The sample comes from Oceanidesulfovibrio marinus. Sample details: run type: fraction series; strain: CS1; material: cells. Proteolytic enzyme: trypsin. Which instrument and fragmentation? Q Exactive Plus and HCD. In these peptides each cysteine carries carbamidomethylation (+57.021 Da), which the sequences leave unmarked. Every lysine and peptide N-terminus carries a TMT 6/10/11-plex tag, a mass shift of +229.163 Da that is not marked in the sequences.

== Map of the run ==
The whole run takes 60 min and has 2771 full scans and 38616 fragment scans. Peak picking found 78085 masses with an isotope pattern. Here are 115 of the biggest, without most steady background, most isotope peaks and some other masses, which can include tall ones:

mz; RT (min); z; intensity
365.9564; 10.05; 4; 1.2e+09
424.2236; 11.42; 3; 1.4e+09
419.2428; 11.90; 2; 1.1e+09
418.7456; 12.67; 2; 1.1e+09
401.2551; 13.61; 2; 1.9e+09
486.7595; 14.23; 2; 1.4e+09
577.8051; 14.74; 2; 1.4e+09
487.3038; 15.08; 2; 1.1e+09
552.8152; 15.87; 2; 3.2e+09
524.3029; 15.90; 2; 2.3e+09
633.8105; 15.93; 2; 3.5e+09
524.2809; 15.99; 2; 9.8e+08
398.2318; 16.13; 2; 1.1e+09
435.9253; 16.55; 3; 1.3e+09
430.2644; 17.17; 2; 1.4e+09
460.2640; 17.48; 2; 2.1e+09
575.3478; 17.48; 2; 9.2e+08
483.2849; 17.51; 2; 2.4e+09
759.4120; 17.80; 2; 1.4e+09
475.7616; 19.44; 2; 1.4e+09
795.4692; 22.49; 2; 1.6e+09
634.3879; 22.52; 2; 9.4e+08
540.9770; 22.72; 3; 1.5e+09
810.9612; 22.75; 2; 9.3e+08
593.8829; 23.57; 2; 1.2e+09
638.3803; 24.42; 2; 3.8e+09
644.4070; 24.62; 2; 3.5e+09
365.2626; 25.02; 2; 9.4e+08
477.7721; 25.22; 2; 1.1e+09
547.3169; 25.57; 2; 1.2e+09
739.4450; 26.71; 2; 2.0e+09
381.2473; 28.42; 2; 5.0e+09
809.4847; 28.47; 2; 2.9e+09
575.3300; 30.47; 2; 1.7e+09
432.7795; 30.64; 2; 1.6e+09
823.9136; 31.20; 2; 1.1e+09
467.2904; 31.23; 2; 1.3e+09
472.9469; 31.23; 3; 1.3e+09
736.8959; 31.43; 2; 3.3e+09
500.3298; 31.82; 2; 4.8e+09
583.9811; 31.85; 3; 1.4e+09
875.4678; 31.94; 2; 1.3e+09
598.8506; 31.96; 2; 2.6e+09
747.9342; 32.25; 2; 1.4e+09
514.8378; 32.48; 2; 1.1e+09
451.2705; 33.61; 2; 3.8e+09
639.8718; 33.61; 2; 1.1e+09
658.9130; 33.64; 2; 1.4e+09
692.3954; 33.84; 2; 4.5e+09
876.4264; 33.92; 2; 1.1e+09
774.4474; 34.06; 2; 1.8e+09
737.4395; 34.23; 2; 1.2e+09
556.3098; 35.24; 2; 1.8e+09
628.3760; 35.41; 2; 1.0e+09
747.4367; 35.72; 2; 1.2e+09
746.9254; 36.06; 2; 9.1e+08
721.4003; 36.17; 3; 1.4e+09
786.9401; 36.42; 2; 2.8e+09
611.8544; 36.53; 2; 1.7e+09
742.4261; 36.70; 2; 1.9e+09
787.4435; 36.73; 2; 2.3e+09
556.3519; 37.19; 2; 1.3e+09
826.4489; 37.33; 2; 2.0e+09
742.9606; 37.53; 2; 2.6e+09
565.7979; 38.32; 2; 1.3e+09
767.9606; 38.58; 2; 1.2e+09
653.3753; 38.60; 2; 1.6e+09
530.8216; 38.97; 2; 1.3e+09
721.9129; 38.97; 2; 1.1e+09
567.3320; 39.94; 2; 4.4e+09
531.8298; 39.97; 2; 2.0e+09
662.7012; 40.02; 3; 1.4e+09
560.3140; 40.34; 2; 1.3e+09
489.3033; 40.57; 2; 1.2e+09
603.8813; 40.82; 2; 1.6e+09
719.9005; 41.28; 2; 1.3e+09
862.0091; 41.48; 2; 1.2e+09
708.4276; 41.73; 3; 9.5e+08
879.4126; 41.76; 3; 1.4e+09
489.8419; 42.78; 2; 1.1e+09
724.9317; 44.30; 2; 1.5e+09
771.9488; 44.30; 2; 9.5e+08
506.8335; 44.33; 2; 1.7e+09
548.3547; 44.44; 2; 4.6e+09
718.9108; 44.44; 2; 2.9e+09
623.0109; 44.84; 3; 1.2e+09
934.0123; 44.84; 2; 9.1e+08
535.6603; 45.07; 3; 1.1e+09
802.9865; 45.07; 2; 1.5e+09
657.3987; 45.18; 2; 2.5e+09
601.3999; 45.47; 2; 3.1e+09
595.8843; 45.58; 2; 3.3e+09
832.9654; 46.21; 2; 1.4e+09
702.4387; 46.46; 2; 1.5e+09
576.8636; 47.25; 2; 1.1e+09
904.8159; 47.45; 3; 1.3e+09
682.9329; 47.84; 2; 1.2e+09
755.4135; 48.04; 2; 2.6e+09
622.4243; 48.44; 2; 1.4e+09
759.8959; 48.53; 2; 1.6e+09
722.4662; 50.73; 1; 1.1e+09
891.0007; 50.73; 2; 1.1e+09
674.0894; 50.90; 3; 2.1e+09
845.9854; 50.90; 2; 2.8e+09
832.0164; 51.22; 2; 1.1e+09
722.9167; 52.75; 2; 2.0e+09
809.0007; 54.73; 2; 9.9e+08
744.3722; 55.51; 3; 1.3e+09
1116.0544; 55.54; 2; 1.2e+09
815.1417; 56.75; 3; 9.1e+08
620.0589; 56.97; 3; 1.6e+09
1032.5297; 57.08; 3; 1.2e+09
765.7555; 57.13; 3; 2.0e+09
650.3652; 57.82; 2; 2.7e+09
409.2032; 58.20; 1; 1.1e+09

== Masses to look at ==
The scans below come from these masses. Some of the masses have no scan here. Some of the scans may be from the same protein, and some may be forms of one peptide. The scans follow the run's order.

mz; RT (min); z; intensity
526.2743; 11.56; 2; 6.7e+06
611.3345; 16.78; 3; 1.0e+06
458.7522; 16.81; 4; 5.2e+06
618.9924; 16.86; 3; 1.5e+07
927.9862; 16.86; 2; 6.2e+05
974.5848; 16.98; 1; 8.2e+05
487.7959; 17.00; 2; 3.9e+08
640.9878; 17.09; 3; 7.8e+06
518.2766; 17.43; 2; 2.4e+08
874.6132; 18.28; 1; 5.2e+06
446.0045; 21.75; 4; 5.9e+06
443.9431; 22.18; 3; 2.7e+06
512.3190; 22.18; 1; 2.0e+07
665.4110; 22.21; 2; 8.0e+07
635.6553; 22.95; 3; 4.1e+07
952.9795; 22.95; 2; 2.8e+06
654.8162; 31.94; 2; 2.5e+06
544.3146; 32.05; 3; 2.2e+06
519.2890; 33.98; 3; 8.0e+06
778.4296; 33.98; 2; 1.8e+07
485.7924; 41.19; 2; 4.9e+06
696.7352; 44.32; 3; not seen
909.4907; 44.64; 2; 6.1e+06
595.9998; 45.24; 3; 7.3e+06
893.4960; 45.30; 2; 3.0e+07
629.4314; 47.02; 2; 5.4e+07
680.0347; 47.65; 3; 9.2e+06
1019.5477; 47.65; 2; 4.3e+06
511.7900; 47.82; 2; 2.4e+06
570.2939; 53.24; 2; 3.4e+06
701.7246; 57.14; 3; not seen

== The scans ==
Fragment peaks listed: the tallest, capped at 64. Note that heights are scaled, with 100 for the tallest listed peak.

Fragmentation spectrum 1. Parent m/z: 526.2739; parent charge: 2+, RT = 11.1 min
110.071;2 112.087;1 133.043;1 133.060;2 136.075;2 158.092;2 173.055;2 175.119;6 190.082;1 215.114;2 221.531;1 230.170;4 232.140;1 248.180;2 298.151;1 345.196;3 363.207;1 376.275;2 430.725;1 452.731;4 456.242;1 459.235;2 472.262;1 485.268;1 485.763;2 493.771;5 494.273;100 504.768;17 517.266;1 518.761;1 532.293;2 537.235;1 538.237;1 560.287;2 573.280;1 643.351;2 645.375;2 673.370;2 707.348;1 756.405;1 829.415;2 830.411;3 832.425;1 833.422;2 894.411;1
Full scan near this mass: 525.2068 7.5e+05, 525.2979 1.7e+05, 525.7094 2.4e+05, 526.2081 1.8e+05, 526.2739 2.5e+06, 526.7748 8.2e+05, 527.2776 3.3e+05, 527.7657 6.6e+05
Peptide call: DTNLM[+15.9949]GR (good, 90%)
Peak identities: immonium R-NH3 112.087, y(1)-NH3 158.092, y(1) 175.119, y(2)-NH3 215.114, whole tag 230.170, y(2) 232.140, b(1) 345.196, prec-CH4SO++ 494.273, prec-H2O++ 517.266, a(3) 532.293, b(3) 560.287, y(6)-CH4SO 643.351, a(4) 645.375, b(4) 673.370, y(6) 707.348, b(5)-CH4SO 756.405

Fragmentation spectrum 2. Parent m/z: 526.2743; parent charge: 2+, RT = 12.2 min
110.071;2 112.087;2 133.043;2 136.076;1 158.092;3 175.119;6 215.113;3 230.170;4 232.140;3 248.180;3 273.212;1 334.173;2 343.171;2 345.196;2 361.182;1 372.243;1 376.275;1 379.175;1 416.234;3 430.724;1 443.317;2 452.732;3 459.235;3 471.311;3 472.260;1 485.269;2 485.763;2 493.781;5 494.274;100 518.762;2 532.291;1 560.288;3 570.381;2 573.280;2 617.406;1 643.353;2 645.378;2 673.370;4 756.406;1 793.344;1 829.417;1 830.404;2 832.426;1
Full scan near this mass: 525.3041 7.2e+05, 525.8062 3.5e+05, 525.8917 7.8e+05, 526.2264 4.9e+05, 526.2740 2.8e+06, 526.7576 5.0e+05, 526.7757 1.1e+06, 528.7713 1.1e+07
Same precursor as scan 1. Recurring here: that scan's b(1), b(3), b(4), y(1) and y(2).
Peptide call: DTNLM[+15.9949]GR (good, 90%)
Peak identities: immonium R-NH3 112.087, y(1)-NH3 158.092, y(1) 175.119, y(2)-NH3 215.113, whole tag 230.170, y(2) 232.140, b(1) 345.196, y(3) 379.175, prec-CH4SO++ 494.274, a(3) 532.291, b(3) 560.288, y(6)-CH4SO 643.353, a(4) 645.378, b(4) 673.370, b(5)-CH4SO 756.406

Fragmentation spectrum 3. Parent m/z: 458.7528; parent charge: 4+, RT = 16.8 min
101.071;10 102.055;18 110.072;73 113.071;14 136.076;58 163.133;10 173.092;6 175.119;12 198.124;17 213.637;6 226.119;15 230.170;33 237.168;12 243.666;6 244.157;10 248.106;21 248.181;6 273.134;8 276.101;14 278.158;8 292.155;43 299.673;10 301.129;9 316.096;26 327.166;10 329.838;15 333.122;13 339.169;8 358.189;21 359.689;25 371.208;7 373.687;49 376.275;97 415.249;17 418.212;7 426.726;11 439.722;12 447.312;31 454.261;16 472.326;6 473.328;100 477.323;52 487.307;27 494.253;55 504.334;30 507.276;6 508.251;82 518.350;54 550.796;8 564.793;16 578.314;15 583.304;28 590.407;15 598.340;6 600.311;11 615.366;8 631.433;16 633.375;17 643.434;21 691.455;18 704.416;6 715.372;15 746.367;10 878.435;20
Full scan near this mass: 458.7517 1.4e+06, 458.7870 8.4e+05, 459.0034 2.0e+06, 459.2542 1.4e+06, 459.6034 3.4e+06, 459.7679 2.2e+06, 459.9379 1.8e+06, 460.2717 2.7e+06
Peptide call: GGAYHYHLAEQK (firm, 99%)
Peak identities: immonium Q 101.071, immonium E 102.055, immonium H 110.072, immonium Y 136.076, whole tag 230.170, y(2)-NH3++ 244.157, b(7)+++ 339.169, b(5)++ 358.189, y(1) 376.275, b(3) 415.249, b(6)++ 439.722, y(2)-NH3 487.307, y(2) 504.334, b(7)++ 508.251, y(7)-NH3++ 550.796, b(8)++ 564.793, b(4) 578.314, b(9)++ 600.311, y(3)-H2O 615.366, y(3) 633.375, y(4) 704.416, b(5) 715.372, b(6) 878.435

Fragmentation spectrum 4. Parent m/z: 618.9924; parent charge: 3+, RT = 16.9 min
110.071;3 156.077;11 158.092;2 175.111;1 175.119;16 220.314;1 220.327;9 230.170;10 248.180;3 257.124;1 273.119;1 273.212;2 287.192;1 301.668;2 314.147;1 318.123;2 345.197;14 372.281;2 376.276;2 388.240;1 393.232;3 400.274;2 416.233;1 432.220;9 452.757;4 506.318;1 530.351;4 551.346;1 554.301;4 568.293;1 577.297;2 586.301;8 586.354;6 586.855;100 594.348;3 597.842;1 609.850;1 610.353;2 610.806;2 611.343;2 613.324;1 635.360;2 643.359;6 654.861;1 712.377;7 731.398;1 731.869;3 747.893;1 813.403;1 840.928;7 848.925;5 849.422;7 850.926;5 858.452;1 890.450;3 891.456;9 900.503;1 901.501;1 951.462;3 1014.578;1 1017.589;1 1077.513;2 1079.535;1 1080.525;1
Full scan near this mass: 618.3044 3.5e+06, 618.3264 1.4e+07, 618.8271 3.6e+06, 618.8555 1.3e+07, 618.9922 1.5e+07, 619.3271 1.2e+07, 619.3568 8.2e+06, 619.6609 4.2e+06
Peptide call: YIESNDKDAADR (firm, 99%)
Peak identities: y(1)-NH3 158.092, y(1) 175.119, whole tag 230.170, y(2)-NH3 273.119, b(1) 393.232, y(4) 432.220, y(6)++ 452.757, b(2) 506.318, y(9)++ 610.806, b(3) 635.360, b(7)++ 654.861, b(8)++ 712.377, y(11)++ 731.869, b(9)++ 747.893, b(11)++ 840.928, b(6) 951.462

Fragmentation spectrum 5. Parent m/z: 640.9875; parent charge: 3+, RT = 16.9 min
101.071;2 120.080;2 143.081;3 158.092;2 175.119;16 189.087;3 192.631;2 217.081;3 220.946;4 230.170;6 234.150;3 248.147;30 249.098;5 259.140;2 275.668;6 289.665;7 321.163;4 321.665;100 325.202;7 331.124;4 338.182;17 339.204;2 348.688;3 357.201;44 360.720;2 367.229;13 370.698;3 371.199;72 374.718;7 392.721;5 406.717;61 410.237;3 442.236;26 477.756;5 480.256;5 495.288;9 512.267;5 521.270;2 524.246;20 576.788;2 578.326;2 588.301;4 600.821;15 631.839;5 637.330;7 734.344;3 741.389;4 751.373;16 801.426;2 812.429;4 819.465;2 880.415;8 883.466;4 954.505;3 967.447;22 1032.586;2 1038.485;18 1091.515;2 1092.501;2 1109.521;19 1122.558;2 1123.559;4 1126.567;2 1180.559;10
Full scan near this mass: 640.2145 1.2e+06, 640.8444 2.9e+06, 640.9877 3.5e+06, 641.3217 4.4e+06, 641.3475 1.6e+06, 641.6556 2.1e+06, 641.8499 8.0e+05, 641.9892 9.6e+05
Peptide call: HQM[+15.9949]VAAASENLGEYR (firm, 99%)
Peak identities: immonium Q 101.071, internal AA 143.081, y(1)-NH3 158.092, y(1) 175.119, internal SE-CO 189.087, internal SE 217.081, whole tag 230.170, b(2)++ 248.147, b(3)++ 321.665, internal SEN 331.124, y(2) 338.182, b(1) 367.229, b(4)++ 371.199, b(5)++ 406.717, b(6)++ 442.236, b(7)++ 477.756, b(2) 495.288, b(8)-H2O++ 512.267, b(8)++ 521.270, y(4) 524.246, b(9)-H2O++ 576.788, b(3)-CH4SO 578.326, y(5) 637.330, y(6)-NH3 734.344, b(4) 741.389, y(6) 751.373, b(5) 812.429, b(6)-CH4SO 819.465, y(7) 880.415, b(6) 883.466, b(7) 954.505, y(8) 967.447, y(9) 1038.485, y(10)-H2O 1091.515, y(10)-NH3 1092.501, y(10) 1109.521, y(11) 1180.559

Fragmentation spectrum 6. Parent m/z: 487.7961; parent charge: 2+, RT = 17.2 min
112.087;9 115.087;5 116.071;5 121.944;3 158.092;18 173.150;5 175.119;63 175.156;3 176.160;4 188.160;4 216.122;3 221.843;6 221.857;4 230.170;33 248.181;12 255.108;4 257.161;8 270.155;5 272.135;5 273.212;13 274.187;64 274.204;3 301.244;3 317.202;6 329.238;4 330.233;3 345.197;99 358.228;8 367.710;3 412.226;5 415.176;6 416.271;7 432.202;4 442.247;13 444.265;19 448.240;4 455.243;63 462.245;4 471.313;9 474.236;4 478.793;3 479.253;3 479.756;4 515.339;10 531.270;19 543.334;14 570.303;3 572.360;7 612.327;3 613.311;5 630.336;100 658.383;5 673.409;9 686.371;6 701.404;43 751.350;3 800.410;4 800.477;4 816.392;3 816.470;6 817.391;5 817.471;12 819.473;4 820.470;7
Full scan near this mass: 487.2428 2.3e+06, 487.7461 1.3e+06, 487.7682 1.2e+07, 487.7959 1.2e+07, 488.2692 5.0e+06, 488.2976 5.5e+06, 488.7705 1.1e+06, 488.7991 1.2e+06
Peptide call: SVVGEVR (firm, 98%)
Peak identities: immonium R-NH3 112.087, y(1)-NH3 158.092, y(1) 175.119, whole tag 230.170, y(2)-NH3 257.161, y(2) 274.187, b(1) 317.202, b(2) 416.271, prec-H2O++ 478.793, b(3) 515.339, b(4) 572.360, y(6) 658.383, a(5) 673.409, b(5) 701.404, b(6) 800.477

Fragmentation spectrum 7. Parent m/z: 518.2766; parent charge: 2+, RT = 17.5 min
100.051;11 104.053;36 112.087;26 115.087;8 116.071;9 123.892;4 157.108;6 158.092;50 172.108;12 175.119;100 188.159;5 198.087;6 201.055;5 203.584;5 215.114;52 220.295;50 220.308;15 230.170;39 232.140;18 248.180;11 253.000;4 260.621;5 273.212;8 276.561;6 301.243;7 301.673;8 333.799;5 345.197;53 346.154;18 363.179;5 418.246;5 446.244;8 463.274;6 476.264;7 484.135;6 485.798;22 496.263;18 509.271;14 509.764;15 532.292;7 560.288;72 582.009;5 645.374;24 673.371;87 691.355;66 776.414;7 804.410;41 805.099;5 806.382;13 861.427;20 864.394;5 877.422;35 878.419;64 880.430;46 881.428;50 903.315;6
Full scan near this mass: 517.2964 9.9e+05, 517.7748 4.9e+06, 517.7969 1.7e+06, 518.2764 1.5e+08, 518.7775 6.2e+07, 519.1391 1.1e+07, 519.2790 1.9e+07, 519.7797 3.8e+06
Relative to scan 1, the neutral mass is about 15.99 Da lighter. The peaks in common include scan 1's b(1), b(3), b(4), y(1) and y(2). Shifted by that mass: that scan's y(6) to 691.355.
Peptide call: DTNLMGR (firm, 99%)
Peak identities: immonium M 104.053, immonium R-NH3 112.087, y(1)-H2O 157.108, y(1)-NH3 158.092, y(1) 175.119, y(2)-NH3 215.114, whole tag 230.170, y(2) 232.140, b(1) 345.197, y(3)-NH3 346.154, y(3) 363.179, a(2) 418.246, b(2) 446.244, y(4) 476.264, prec-H2O++ 509.271, prec-NH3++ 509.764, a(3) 532.292, b(3) 560.288, a(4) 645.374, b(4) 673.371, y(6) 691.355, a(5) 776.414, b(5) 804.410, b(6) 861.427

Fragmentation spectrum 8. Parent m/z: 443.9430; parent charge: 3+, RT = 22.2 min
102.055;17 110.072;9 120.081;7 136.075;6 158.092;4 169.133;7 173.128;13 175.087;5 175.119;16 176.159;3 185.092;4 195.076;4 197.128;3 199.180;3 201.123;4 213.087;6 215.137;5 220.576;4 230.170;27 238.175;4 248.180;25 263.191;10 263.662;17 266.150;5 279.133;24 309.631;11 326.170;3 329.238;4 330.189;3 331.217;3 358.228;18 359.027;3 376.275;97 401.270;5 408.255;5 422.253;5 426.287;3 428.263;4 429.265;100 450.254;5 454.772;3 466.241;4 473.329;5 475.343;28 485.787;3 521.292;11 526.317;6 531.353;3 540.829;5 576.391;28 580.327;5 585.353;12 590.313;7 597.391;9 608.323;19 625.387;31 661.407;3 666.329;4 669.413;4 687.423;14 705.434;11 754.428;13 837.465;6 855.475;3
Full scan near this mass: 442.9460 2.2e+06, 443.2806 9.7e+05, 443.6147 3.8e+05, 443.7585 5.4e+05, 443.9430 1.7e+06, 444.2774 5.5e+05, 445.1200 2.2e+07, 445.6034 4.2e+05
Peptide call: QAPVETVK (firm, 99%)
Peak identities: immonium E 102.055, internal PV-CO 169.133, internal TV-CO 173.128, internal PV 197.128, internal TV 201.123, whole tag 230.170, y(2)++ 238.175, internal PVE 326.170, b(1) 358.228, y(1) 376.275, a(2) 401.270, b(2) 429.265, y(2) 475.343, b(3) 526.317, y(3) 576.391, a(4) 597.391, b(4) 625.387, y(4)-H2O 687.423, y(4) 705.434, b(5) 754.428, b(6)-H2O 837.465, b(6) 855.475

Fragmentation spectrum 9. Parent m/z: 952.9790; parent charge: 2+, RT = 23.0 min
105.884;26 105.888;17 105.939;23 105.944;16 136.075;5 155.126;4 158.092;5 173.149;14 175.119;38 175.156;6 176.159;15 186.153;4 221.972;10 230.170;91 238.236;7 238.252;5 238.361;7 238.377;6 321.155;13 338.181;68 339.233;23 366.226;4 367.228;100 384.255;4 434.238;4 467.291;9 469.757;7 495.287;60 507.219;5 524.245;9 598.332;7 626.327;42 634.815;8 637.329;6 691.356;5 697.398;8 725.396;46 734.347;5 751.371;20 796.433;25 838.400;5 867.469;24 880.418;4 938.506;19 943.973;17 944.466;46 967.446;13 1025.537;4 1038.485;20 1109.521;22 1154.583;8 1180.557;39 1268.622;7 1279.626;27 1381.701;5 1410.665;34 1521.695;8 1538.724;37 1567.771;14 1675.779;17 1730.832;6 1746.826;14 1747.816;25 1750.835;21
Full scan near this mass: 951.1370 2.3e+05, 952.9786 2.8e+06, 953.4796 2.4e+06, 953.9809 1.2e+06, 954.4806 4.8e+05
Relative to scan 5, the neutral mass is about 16.00 Da lighter. Recurring here: scan 5's y(4), y(5), y(6), y(7), y(8), y(9), y(10) and y(11). Shifted by that mass, divided by the ion's charge: scan 5's b(4) to 725.396, b(5) to 796.433, b(6) to 867.469, b(7) to 938.506, b(7)++ to 469.757.
Peptide call: HQMVAAASENLGEYR (firm, 99%)
Peak identities: immonium Y 136.075, y(1)-NH3 158.092, y(1) 175.119, whole tag 230.170, y(2)-NH3 321.155, y(2) 338.181, a(1) 339.233, b(1) 367.228, a(2) 467.291, b(7)++ 469.757, b(2) 495.287, y(4)-NH3 507.219, y(4) 524.245, a(3) 598.332, b(3) 626.327, b(10)++ 634.815, y(5) 637.329, b(11)++ 691.356, a(4) 697.398, b(4) 725.396, y(6)-NH3 734.347, y(6) 751.371, b(5) 796.433, b(6) 867.469, y(7) 880.418, b(7) 938.506, prec-H2O++ 943.973, prec-NH3++ 944.466, y(8) 967.446, b(8) 1025.537, y(9) 1038.485, y(10) 1109.521, b(9) 1154.583, y(11) 1180.557, b(10) 1268.622, y(12) 1279.626, b(11) 1381.701, y(13) 1410.665, y(14)-NH3 1521.695, y(14) 1538.724, b(13) 1567.771, b(14) 1730.832

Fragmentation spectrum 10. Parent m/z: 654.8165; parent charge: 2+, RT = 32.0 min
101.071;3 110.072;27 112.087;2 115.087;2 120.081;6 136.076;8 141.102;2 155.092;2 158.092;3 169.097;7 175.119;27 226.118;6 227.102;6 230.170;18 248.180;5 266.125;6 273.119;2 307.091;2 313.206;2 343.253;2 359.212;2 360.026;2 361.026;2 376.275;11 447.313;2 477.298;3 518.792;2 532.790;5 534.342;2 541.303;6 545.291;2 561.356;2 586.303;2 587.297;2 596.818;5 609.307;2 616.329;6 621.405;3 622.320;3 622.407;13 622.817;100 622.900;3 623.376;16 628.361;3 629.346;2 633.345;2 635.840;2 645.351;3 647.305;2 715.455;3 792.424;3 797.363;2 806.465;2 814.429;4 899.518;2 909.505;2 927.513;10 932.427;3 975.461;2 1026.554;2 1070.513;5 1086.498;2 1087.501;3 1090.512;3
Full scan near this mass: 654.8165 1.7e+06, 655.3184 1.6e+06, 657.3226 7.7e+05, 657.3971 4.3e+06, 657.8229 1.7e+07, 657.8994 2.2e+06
Peptide call: M[+15.9949]AFNFYDR (tentative, 45%) / another sequence or form (tentative, 55%)
Peak identities: immonium R-NH3 112.087, immonium F 120.081, immonium Y 136.076, y(1)-NH3 158.092, y(1) 175.119, whole tag 230.170, y(2)-NH3 273.119, prec-CH4SO++ 622.817, b(4)-CH4SO 645.351, b(5)-CH4SO 792.424, y(7) 932.427, b(7)-CH4SO 1070.513

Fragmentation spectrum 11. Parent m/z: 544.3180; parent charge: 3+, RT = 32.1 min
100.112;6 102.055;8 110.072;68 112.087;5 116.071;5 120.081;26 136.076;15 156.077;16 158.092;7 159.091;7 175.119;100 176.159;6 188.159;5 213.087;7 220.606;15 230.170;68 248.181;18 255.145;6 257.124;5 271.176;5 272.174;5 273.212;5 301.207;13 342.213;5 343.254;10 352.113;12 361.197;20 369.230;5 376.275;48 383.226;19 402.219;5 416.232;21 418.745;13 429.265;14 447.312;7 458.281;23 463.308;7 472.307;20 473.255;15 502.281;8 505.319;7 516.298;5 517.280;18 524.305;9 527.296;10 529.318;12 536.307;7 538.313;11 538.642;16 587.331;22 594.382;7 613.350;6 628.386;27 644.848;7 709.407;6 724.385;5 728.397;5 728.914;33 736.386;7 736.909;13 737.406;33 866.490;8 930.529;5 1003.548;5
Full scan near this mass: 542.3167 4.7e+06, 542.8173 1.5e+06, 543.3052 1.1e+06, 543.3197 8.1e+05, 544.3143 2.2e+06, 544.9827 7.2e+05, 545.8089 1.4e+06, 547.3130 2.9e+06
Peptide call: no reliable match

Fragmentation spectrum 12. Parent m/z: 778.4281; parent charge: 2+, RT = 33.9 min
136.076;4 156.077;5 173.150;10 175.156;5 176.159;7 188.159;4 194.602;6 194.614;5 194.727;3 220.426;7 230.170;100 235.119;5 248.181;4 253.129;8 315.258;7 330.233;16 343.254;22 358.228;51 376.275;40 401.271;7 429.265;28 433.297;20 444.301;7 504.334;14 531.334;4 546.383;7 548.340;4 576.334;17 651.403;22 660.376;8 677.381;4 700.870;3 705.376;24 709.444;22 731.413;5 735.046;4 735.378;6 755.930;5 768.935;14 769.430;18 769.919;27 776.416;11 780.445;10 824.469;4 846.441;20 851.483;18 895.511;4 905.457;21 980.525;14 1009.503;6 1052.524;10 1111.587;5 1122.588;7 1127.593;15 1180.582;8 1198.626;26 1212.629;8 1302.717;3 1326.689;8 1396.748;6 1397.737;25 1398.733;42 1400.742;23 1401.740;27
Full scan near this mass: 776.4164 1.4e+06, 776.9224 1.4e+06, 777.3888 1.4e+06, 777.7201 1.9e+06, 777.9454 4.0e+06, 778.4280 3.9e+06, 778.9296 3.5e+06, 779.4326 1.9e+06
Peptide call: QAFEAEFQK (firm, 99%)
Peak identities: whole tag 230.170, a(1) 330.233, b(1) 358.228, y(1) 376.275, a(2) 401.271, b(2) 429.265, y(2) 504.334, a(3) 548.340, b(3) 576.334, y(3) 651.403, a(4) 677.381, b(4) 705.376, prec-H2O++ 769.430, prec-NH3++ 769.919, b(5) 776.416, y(4) 780.445, y(5) 851.483, b(6) 905.457, y(6) 980.525, b(7) 1052.524, y(7) 1127.593, b(8) 1180.582, y(8) 1198.626

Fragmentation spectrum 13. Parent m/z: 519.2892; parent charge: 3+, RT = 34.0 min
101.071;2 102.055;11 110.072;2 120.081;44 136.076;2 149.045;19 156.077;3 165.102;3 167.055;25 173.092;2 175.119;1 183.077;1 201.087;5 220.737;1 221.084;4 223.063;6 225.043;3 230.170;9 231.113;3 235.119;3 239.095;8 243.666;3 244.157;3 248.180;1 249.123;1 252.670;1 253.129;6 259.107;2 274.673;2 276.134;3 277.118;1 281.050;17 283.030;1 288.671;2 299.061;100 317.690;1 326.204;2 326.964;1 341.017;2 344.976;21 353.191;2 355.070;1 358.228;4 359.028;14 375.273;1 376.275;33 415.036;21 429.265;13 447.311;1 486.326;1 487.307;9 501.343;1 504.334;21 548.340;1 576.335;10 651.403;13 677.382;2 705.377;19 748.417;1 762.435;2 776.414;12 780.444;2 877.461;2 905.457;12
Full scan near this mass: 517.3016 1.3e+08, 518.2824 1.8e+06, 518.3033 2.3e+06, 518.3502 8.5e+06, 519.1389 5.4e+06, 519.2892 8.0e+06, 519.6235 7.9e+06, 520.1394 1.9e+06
Same neutral mass as scan 12, in a different charge state and at about the same time. Shared peaks include scan 12's b(3), b(4), b(5), b(6), y(1), y(2), y(3) and y(4).
Peptide call: QAFEAEFQK (firm, 99%)
Peak identities: immonium Q 101.071, immonium E 102.055, immonium F 120.081, whole tag 230.170, y(2)-NH3++ 244.157, y(2)++ 252.670, y(3)-NH3++ 317.690, y(3)++ 326.204, b(1) 358.228, y(1) 376.275, b(2) 429.265, y(2)-H2O 486.326, y(2)-NH3 487.307, y(2) 504.334, a(3) 548.340, b(3) 576.335, y(3) 651.403, a(4) 677.382, b(4) 705.377, a(5) 748.417, y(4)-H2O 762.435, b(5) 776.414, y(4) 780.444, a(6) 877.461, b(6) 905.457

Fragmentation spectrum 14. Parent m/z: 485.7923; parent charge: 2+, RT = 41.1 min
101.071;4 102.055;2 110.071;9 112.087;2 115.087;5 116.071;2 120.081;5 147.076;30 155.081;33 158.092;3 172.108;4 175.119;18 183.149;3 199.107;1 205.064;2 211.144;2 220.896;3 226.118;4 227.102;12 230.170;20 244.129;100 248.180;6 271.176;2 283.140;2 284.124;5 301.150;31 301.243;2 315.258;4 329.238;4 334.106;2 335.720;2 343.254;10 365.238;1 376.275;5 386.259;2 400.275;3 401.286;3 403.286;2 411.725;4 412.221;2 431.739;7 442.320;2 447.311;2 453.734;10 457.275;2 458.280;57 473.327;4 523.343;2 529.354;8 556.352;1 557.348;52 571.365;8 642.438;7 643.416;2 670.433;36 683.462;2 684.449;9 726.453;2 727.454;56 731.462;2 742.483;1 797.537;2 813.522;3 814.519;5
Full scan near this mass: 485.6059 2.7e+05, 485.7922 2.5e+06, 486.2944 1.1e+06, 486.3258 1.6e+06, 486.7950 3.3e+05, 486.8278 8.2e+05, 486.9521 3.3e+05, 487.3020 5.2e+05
Peptide call: LDVLGPQ (firm, 99%)
Peak identities: immonium Q 101.071, y(1) 147.076, internal GP 155.081, y(2)-H2O 226.118, y(2)-NH3 227.102, whole tag 230.170, y(2) 244.129, y(3)-H2O 283.140, y(3)-NH3 284.124, y(3) 301.150, a(1) 315.258, b(1) 343.254, b(2) 458.280, a(3) 529.354, b(3) 557.348, a(4) 642.438, b(4) 670.433, b(5) 727.454

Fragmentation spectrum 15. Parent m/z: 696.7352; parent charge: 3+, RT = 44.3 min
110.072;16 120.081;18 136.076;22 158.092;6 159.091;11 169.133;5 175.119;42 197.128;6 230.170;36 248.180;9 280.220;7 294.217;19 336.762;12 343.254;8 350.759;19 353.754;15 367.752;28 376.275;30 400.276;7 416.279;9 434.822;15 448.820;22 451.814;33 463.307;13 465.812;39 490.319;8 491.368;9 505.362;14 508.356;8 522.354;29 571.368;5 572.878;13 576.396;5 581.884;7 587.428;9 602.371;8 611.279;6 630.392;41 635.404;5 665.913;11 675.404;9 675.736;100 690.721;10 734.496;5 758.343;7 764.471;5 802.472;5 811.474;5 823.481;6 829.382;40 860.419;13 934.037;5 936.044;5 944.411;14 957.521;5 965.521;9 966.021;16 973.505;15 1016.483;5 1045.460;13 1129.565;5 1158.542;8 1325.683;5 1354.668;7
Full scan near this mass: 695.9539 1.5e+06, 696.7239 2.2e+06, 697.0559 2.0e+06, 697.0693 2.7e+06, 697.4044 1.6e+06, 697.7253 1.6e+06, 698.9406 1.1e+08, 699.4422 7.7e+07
Peptide call: KFPVLTN[+0.9840]AFGSYER (good, 90%)
Peak identities: immonium F 120.081, immonium Y 136.076, y(1)-NH3 158.092, internal PV-CO 169.133, y(1) 175.119, internal PV 197.128, whole tag 230.170, b(1)++ 294.217, b(2)++ 367.752, b(3)++ 416.279, b(4)++ 465.812, b(5)++ 522.354, b(6)++ 572.878, b(1) 587.428, y(5) 611.279, b(7)++ 630.392, b(8)++ 665.913, prec-H2O+++ 690.721, b(2) 734.496, y(6) 758.343, b(11)-H2O++ 802.472, b(11)++ 811.474, y(7) 829.382, y(8) 944.411, b(13)++ 957.521, y(9) 1045.460, y(10) 1158.542, y(12) 1354.668

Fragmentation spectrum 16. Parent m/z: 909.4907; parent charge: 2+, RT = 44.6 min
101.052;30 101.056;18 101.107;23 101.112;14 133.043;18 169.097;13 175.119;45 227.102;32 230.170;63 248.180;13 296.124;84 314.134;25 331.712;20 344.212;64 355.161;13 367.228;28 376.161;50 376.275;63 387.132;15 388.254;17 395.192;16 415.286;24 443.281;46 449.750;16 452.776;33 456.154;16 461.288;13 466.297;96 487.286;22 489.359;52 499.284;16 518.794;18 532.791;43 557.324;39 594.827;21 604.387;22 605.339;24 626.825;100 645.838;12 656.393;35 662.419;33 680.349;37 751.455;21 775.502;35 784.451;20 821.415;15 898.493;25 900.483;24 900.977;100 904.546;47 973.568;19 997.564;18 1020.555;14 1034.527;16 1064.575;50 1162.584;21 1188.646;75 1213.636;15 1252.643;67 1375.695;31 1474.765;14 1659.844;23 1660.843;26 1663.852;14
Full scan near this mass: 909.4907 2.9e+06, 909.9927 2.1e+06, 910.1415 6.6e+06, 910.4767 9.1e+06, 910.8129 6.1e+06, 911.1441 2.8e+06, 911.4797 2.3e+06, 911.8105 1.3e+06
Peptide call: NVNVQNVSEVLW[+31.9898]R (good, 90%)
Peak identities: y(1) 175.119, whole tag 230.170, b(1) 344.212, y(2)-NH3 376.161, a(2) 415.286, b(2) 443.281, b(3) 557.324, y(4) 605.339, b(4) 656.393, b(5) 784.451, y(6) 821.415, b(6) 898.493, prec-H2O++ 900.483, prec-NH3++ 900.977, b(7) 997.564, y(8) 1034.527, y(9) 1162.584, b(9) 1213.636, y(11) 1375.695, y(12) 1474.765

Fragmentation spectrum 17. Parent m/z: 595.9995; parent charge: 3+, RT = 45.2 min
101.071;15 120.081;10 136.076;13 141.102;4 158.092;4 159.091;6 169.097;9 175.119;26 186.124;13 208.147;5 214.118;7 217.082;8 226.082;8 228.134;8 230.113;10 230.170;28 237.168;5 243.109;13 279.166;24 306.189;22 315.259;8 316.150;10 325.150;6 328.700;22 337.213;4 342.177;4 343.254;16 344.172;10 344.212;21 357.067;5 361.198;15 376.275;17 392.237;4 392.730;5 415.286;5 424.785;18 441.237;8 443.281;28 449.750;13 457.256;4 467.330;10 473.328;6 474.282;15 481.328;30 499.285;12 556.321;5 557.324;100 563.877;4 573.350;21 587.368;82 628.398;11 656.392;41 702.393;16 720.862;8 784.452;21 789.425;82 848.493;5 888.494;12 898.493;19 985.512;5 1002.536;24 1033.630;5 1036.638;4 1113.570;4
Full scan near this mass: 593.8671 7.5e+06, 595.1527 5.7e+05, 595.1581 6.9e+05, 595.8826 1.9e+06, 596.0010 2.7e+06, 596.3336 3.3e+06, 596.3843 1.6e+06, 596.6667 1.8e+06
Relative to scan 16, the neutral mass is about 31.99 Da lighter. Recurring here: scan 16's b(1), b(2), b(3), b(4), b(5), b(6) and y(1). Moved by the same mass: that scan's y(4) to 573.350, y(6) to 789.425, y(8) to 1002.536.
Peptide call: NVNVQNVSEVLWR (firm, 99%)
Peak identities: immonium Q 101.071, y(1)-NH3 158.092, immonium W 159.091, y(1) 175.119, internal VN-CO 186.124, internal VN 214.118, internal SE 217.082, internal VQ 228.134, whole tag 230.170, internal QN 243.109, internal VSE 316.150, internal NVQ 342.177, y(2)-NH3 344.172, b(1) 344.212, y(2) 361.198, a(2) 415.286, b(2) 443.281, y(3)-NH3 457.256, y(3) 474.282, y(4)-NH3 556.321, b(3) 557.324, y(4) 573.350, a(4) 628.398, b(4) 656.392, y(5) 702.393, b(5) 784.452, y(6) 789.425, y(7) 888.494, b(6) 898.493, y(8)-NH3 985.512, y(8) 1002.536, y(9)-NH3 1113.570

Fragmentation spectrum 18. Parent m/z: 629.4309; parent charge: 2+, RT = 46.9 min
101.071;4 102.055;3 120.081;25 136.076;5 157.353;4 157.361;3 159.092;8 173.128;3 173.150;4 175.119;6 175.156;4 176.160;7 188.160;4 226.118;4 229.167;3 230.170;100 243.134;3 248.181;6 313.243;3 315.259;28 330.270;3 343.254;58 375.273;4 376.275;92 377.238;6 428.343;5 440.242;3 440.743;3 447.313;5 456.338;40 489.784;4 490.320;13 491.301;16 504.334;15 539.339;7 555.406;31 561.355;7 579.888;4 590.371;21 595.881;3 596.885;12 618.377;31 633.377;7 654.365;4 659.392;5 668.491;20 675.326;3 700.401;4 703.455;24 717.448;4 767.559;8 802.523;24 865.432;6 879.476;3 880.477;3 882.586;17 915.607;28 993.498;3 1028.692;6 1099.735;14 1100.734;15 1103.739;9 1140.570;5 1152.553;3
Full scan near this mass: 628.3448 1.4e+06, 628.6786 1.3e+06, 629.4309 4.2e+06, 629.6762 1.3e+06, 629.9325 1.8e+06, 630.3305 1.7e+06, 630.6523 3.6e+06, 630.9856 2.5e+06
Peptide call: IIVIVDK (firm, 99%)
Peak identities: whole tag 230.170, a(1) 315.259, b(1) 343.254, y(1) 376.275, a(2) 428.343, b(2) 456.338, y(2) 491.301, b(3) 555.406, y(3) 590.371, b(4) 668.491, y(4) 703.455, b(5) 767.559, y(5) 802.523, b(6) 882.586, y(6) 915.607

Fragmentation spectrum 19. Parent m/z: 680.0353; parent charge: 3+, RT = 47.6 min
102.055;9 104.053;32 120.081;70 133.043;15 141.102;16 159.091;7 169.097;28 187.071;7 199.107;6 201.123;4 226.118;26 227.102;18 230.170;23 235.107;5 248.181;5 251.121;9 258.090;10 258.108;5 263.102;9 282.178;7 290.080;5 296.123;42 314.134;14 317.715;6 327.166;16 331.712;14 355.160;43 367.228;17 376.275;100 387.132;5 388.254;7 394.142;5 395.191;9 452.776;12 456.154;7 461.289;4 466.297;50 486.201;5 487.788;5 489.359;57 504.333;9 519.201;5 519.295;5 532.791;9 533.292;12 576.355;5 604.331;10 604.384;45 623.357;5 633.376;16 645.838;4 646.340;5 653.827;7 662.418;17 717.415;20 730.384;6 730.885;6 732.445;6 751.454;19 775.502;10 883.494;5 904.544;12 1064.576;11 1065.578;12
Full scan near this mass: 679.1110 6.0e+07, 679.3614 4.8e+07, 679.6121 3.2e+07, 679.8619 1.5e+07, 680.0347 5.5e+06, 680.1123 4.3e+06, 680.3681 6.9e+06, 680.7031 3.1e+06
Peptide call: TLCIPCFNAVEQK (firm, 99%)
Peak identities: immonium E 102.055, immonium F 120.081, immonium C(cam) 133.043, whole tag 230.170, y(1) 376.275, y(2) 504.333, internal PCFN 519.201, b(3) 604.331, y(3) 633.376, b(4) 717.415, y(4) 732.445
Probably mixed in: HVPVIECPESVPAGEMFDIK, charge 4, m/z 678.86; its peaks: b(2) 466.297, y(2) 489.359, y(3) 604.384, b(4) 662.418, y(4) 751.454, b(5) 775.502, b(6) 904.544, b(7) 1064.576

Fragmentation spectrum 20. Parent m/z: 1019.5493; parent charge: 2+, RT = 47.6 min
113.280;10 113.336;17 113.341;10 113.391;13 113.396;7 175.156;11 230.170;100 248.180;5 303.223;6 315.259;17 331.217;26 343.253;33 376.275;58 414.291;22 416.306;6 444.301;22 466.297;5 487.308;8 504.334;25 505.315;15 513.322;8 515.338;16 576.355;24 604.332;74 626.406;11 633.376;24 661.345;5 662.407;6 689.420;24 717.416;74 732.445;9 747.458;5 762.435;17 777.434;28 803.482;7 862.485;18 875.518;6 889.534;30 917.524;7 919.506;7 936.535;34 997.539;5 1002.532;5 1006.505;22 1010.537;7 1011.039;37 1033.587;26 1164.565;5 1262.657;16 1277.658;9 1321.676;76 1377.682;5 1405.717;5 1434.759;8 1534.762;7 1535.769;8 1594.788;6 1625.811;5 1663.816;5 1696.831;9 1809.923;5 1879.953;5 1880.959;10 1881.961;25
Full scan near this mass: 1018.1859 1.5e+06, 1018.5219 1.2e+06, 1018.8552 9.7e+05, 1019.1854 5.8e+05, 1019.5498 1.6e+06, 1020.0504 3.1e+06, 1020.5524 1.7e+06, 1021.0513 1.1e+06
The same neutral mass as scan 19, at another charge and at about the same time. Shared peaks include that scan's b(3), b(4), y(1), y(2), y(3) and y(4).
Peptide call: TLCIPCFNAVEQK (firm, 99%)
Peak identities: whole tag 230.170, a(1) 303.223, b(1) 331.217, y(1) 376.275, a(2) 416.306, b(2) 444.301, y(2)-NH3 487.308, y(2) 504.334, b(3) 604.332, y(3) 633.376, y(9)++ 661.345, a(4) 689.420, b(4) 717.416, y(4) 732.445, y(5) 803.482, y(6) 917.524, prec-H2O++ 1010.537, prec-NH3++ 1011.039, y(9) 1321.676, b(10) 1405.717, y(10) 1434.759, b(11) 1534.762, b(11) 13C 1535.769, y(11) 1594.788

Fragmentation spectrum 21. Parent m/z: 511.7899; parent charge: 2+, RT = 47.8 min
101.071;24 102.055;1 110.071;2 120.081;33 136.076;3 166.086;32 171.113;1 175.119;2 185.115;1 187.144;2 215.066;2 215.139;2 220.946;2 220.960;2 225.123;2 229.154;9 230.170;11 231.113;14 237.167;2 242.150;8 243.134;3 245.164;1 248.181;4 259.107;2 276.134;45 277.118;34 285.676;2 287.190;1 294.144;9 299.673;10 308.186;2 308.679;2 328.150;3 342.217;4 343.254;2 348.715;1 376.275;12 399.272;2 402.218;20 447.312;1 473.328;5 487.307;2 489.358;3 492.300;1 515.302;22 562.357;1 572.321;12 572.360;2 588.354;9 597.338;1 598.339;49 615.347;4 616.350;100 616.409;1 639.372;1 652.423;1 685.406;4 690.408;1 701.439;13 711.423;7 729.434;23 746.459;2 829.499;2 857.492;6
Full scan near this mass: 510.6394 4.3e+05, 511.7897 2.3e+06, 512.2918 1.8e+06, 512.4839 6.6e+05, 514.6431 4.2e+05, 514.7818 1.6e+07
Peptide call: GDLTIQF (firm, 99%)
Peak identities: immonium Q 101.071, immonium F 120.081, y(1) 166.086, internal LT-CO 187.144, internal LT 215.139, whole tag 230.170, internal IQ 242.150, y(2)-H2O 276.134, y(2)-NH3 277.118, b(1) 287.190, y(2) 294.144, b(2) 402.218, a(3) 487.307, b(3) 515.302, a(4) 588.354, b(4)-H2O 598.339, b(4) 616.350, a(5) 701.439, b(5)-H2O 711.423, b(5) 729.434, a(6) 829.499, b(6) 857.492

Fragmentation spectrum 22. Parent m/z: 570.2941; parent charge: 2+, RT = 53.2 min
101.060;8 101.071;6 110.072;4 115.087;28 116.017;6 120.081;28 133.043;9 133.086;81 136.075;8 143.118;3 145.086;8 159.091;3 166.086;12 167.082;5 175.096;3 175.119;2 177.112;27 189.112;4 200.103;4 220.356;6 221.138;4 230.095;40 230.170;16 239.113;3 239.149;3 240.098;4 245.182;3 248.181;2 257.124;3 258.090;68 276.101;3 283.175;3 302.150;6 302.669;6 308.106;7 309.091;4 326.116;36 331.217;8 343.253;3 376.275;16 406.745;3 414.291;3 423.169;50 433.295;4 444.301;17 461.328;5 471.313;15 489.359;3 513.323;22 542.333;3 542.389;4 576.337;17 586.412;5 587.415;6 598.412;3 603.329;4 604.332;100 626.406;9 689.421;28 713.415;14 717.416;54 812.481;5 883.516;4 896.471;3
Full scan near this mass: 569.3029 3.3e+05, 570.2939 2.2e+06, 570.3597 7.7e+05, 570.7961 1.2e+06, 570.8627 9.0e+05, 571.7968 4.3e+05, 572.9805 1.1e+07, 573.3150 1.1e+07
Against scan 20, the neutral mass is about 898.51 Da lighter. Shared peaks include that scan's b(1), b(2), b(3) and b(4). Shifted by that mass: scan 20's y(9) to 423.169 (y(3) here).
Peptide call: TLCIPCF (firm, 99%)
Peak identities: immonium F 120.081, immonium C(cam) 133.043, y(1) 166.086, whole tag 230.170, y(2)-H2O 308.106, y(2) 326.116, b(1) 331.217, y(3) 423.169, b(2) 444.301, a(3) 576.337, b(3) 604.332, a(4) 689.421, b(4) 717.416

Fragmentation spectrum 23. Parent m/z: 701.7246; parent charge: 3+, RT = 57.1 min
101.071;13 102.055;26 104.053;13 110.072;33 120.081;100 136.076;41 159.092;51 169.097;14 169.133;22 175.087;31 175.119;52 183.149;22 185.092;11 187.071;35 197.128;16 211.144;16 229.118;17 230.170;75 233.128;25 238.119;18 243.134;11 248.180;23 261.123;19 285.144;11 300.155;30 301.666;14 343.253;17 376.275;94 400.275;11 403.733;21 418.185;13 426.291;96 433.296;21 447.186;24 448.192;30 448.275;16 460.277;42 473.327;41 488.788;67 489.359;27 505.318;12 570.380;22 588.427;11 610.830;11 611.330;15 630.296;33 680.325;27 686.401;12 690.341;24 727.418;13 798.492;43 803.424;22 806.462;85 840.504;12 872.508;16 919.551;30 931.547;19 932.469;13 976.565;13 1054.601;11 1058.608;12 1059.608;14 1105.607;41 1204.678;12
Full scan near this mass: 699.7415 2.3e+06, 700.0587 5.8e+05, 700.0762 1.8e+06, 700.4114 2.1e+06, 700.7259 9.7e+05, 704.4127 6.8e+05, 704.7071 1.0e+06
Peptide call: VGALLDPYLEIAEVTDR (good, 90%)
Peak identities: immonium E 102.055, immonium Y 136.076, y(1) 175.119, whole tag 230.170, b(4) 570.380, y(6) 690.341, b(6) 798.492, y(7) 803.424, y(8) 932.469, b(8) 1058.608, b(8) 13C 1059.608

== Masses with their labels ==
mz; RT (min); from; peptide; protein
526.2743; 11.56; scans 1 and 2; DTNLM[+15.9949]GR; Methyl-accepting chemotaxis protein (A0ABX6NKY2)
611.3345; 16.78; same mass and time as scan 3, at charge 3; GGAYHYHLAEQK; Menaquinone biosynthesis decarboxylase (A0ABX6NMV2)
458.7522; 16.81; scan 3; GGAYHYHLAEQK; Menaquinone biosynthesis decarboxylase (A0ABX6NMV2)
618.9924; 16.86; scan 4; YIESNDKDAADR; Methyl-accepting chemotaxis protein (A0ABX6NKY2)
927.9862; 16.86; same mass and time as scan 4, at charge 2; YIESNDKDAADR; Methyl-accepting chemotaxis protein (A0ABX6NKY2)
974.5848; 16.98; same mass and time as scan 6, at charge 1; SVVGEVR; Methyl-accepting chemotaxis protein (A0ABX6NKY2)
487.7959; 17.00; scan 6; SVVGEVR; Methyl-accepting chemotaxis protein (A0ABX6NKY2)
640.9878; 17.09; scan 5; HQM[+15.9949]VAAASENLGEYR; Methyl-accepting chemotaxis protein (A0ABX6NKY2)
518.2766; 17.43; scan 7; DTNLMGR; Methyl-accepting chemotaxis protein (A0ABX6NKY2)
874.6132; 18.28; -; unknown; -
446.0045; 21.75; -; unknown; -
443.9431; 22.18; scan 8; QAPVETVK; Menaquinone biosynthesis decarboxylase (A0ABX6NMV2)
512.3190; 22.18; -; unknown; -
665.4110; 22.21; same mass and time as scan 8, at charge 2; QAPVETVK; Menaquinone biosynthesis decarboxylase (A0ABX6NMV2)
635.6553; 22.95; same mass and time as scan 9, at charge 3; HQMVAAASENLGEYR; Methyl-accepting chemotaxis protein (A0ABX6NKY2)
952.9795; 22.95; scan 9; HQMVAAASENLGEYR; Methyl-accepting chemotaxis protein (A0ABX6NKY2)
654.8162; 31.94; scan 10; M[+15.9949]AFNFYDR (only a guess); Formylmethanofuran dehydrogenase (A0A6P1ZH80), if the peptide is right
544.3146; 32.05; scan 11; unknown; -
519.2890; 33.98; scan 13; QAFEAEFQK; Methyl-accepting chemotaxis protein (A0ABX6NKY2)
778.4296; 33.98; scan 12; QAFEAEFQK; Methyl-accepting chemotaxis protein (A0ABX6NKY2)
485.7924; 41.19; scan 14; LDVLGPQ; Methyl-accepting chemotaxis protein (A0ABX6NKY2)
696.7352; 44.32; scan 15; KFPVLTN[+0.9840]AFGSYER; Menaquinone biosynthesis decarboxylase (A0ABX6NMV2)
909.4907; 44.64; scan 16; NVNVQNVSEVLW[+31.9898]R; Menaquinone biosynthesis decarboxylase (A0ABX6NMV2)
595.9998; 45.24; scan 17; NVNVQNVSEVLWR; Menaquinone biosynthesis decarboxylase (A0ABX6NMV2)
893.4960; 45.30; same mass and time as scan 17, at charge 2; NVNVQNVSEVLWR; Menaquinone biosynthesis decarboxylase (A0ABX6NMV2)
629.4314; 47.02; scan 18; IIVIVDK; Menaquinone biosynthesis decarboxylase (A0ABX6NMV2)
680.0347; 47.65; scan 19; TLCIPCFNAVEQK; Formylmethanofuran dehydrogenase (A0A6P1ZH80)
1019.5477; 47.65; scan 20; TLCIPCFNAVEQK; Formylmethanofuran dehydrogenase (A0A6P1ZH80)
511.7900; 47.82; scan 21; GDLTIQF; Methyl-accepting chemotaxis protein (A0ABX6NKY2)
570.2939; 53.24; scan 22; TLCIPCF; Formylmethanofuran dehydrogenase (A0A6P1ZH80)
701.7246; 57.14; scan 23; VGALLDPYLEIAEVTDR; Menaquinone biosynthesis decarboxylase (A0ABX6NMV2)

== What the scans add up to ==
- Scans 1, 2, 4, 5, 6, 7, 9, 12, 13, 14 and 21: 7 peptides of Methyl-accepting chemotaxis protein (E8L03_18995, A0ABX6NKY2). These scans cover residues 45-51, 76-84, 102-116, 184-195, 255-261, 338-344 and 365-371 of its 659 residues.
- Scans 3, 8, 15, 16, 17, 18 and 23: 6 peptides of Menaquinone biosynthesis decarboxylase (E8L03_19460, A0ABX6NMV2). These scans cover residues 22-38, 56-69, 192-203, 242-249 and 388-407 of its 495 residues.
- Scans 19, 20 and 22: 2 peptides of Formylmethanofuran dehydrogenase (DQK91_11175, A0A6P1ZH80). These scans cover residues 190-202 of its 203 residues. Scan 10 may belong here too.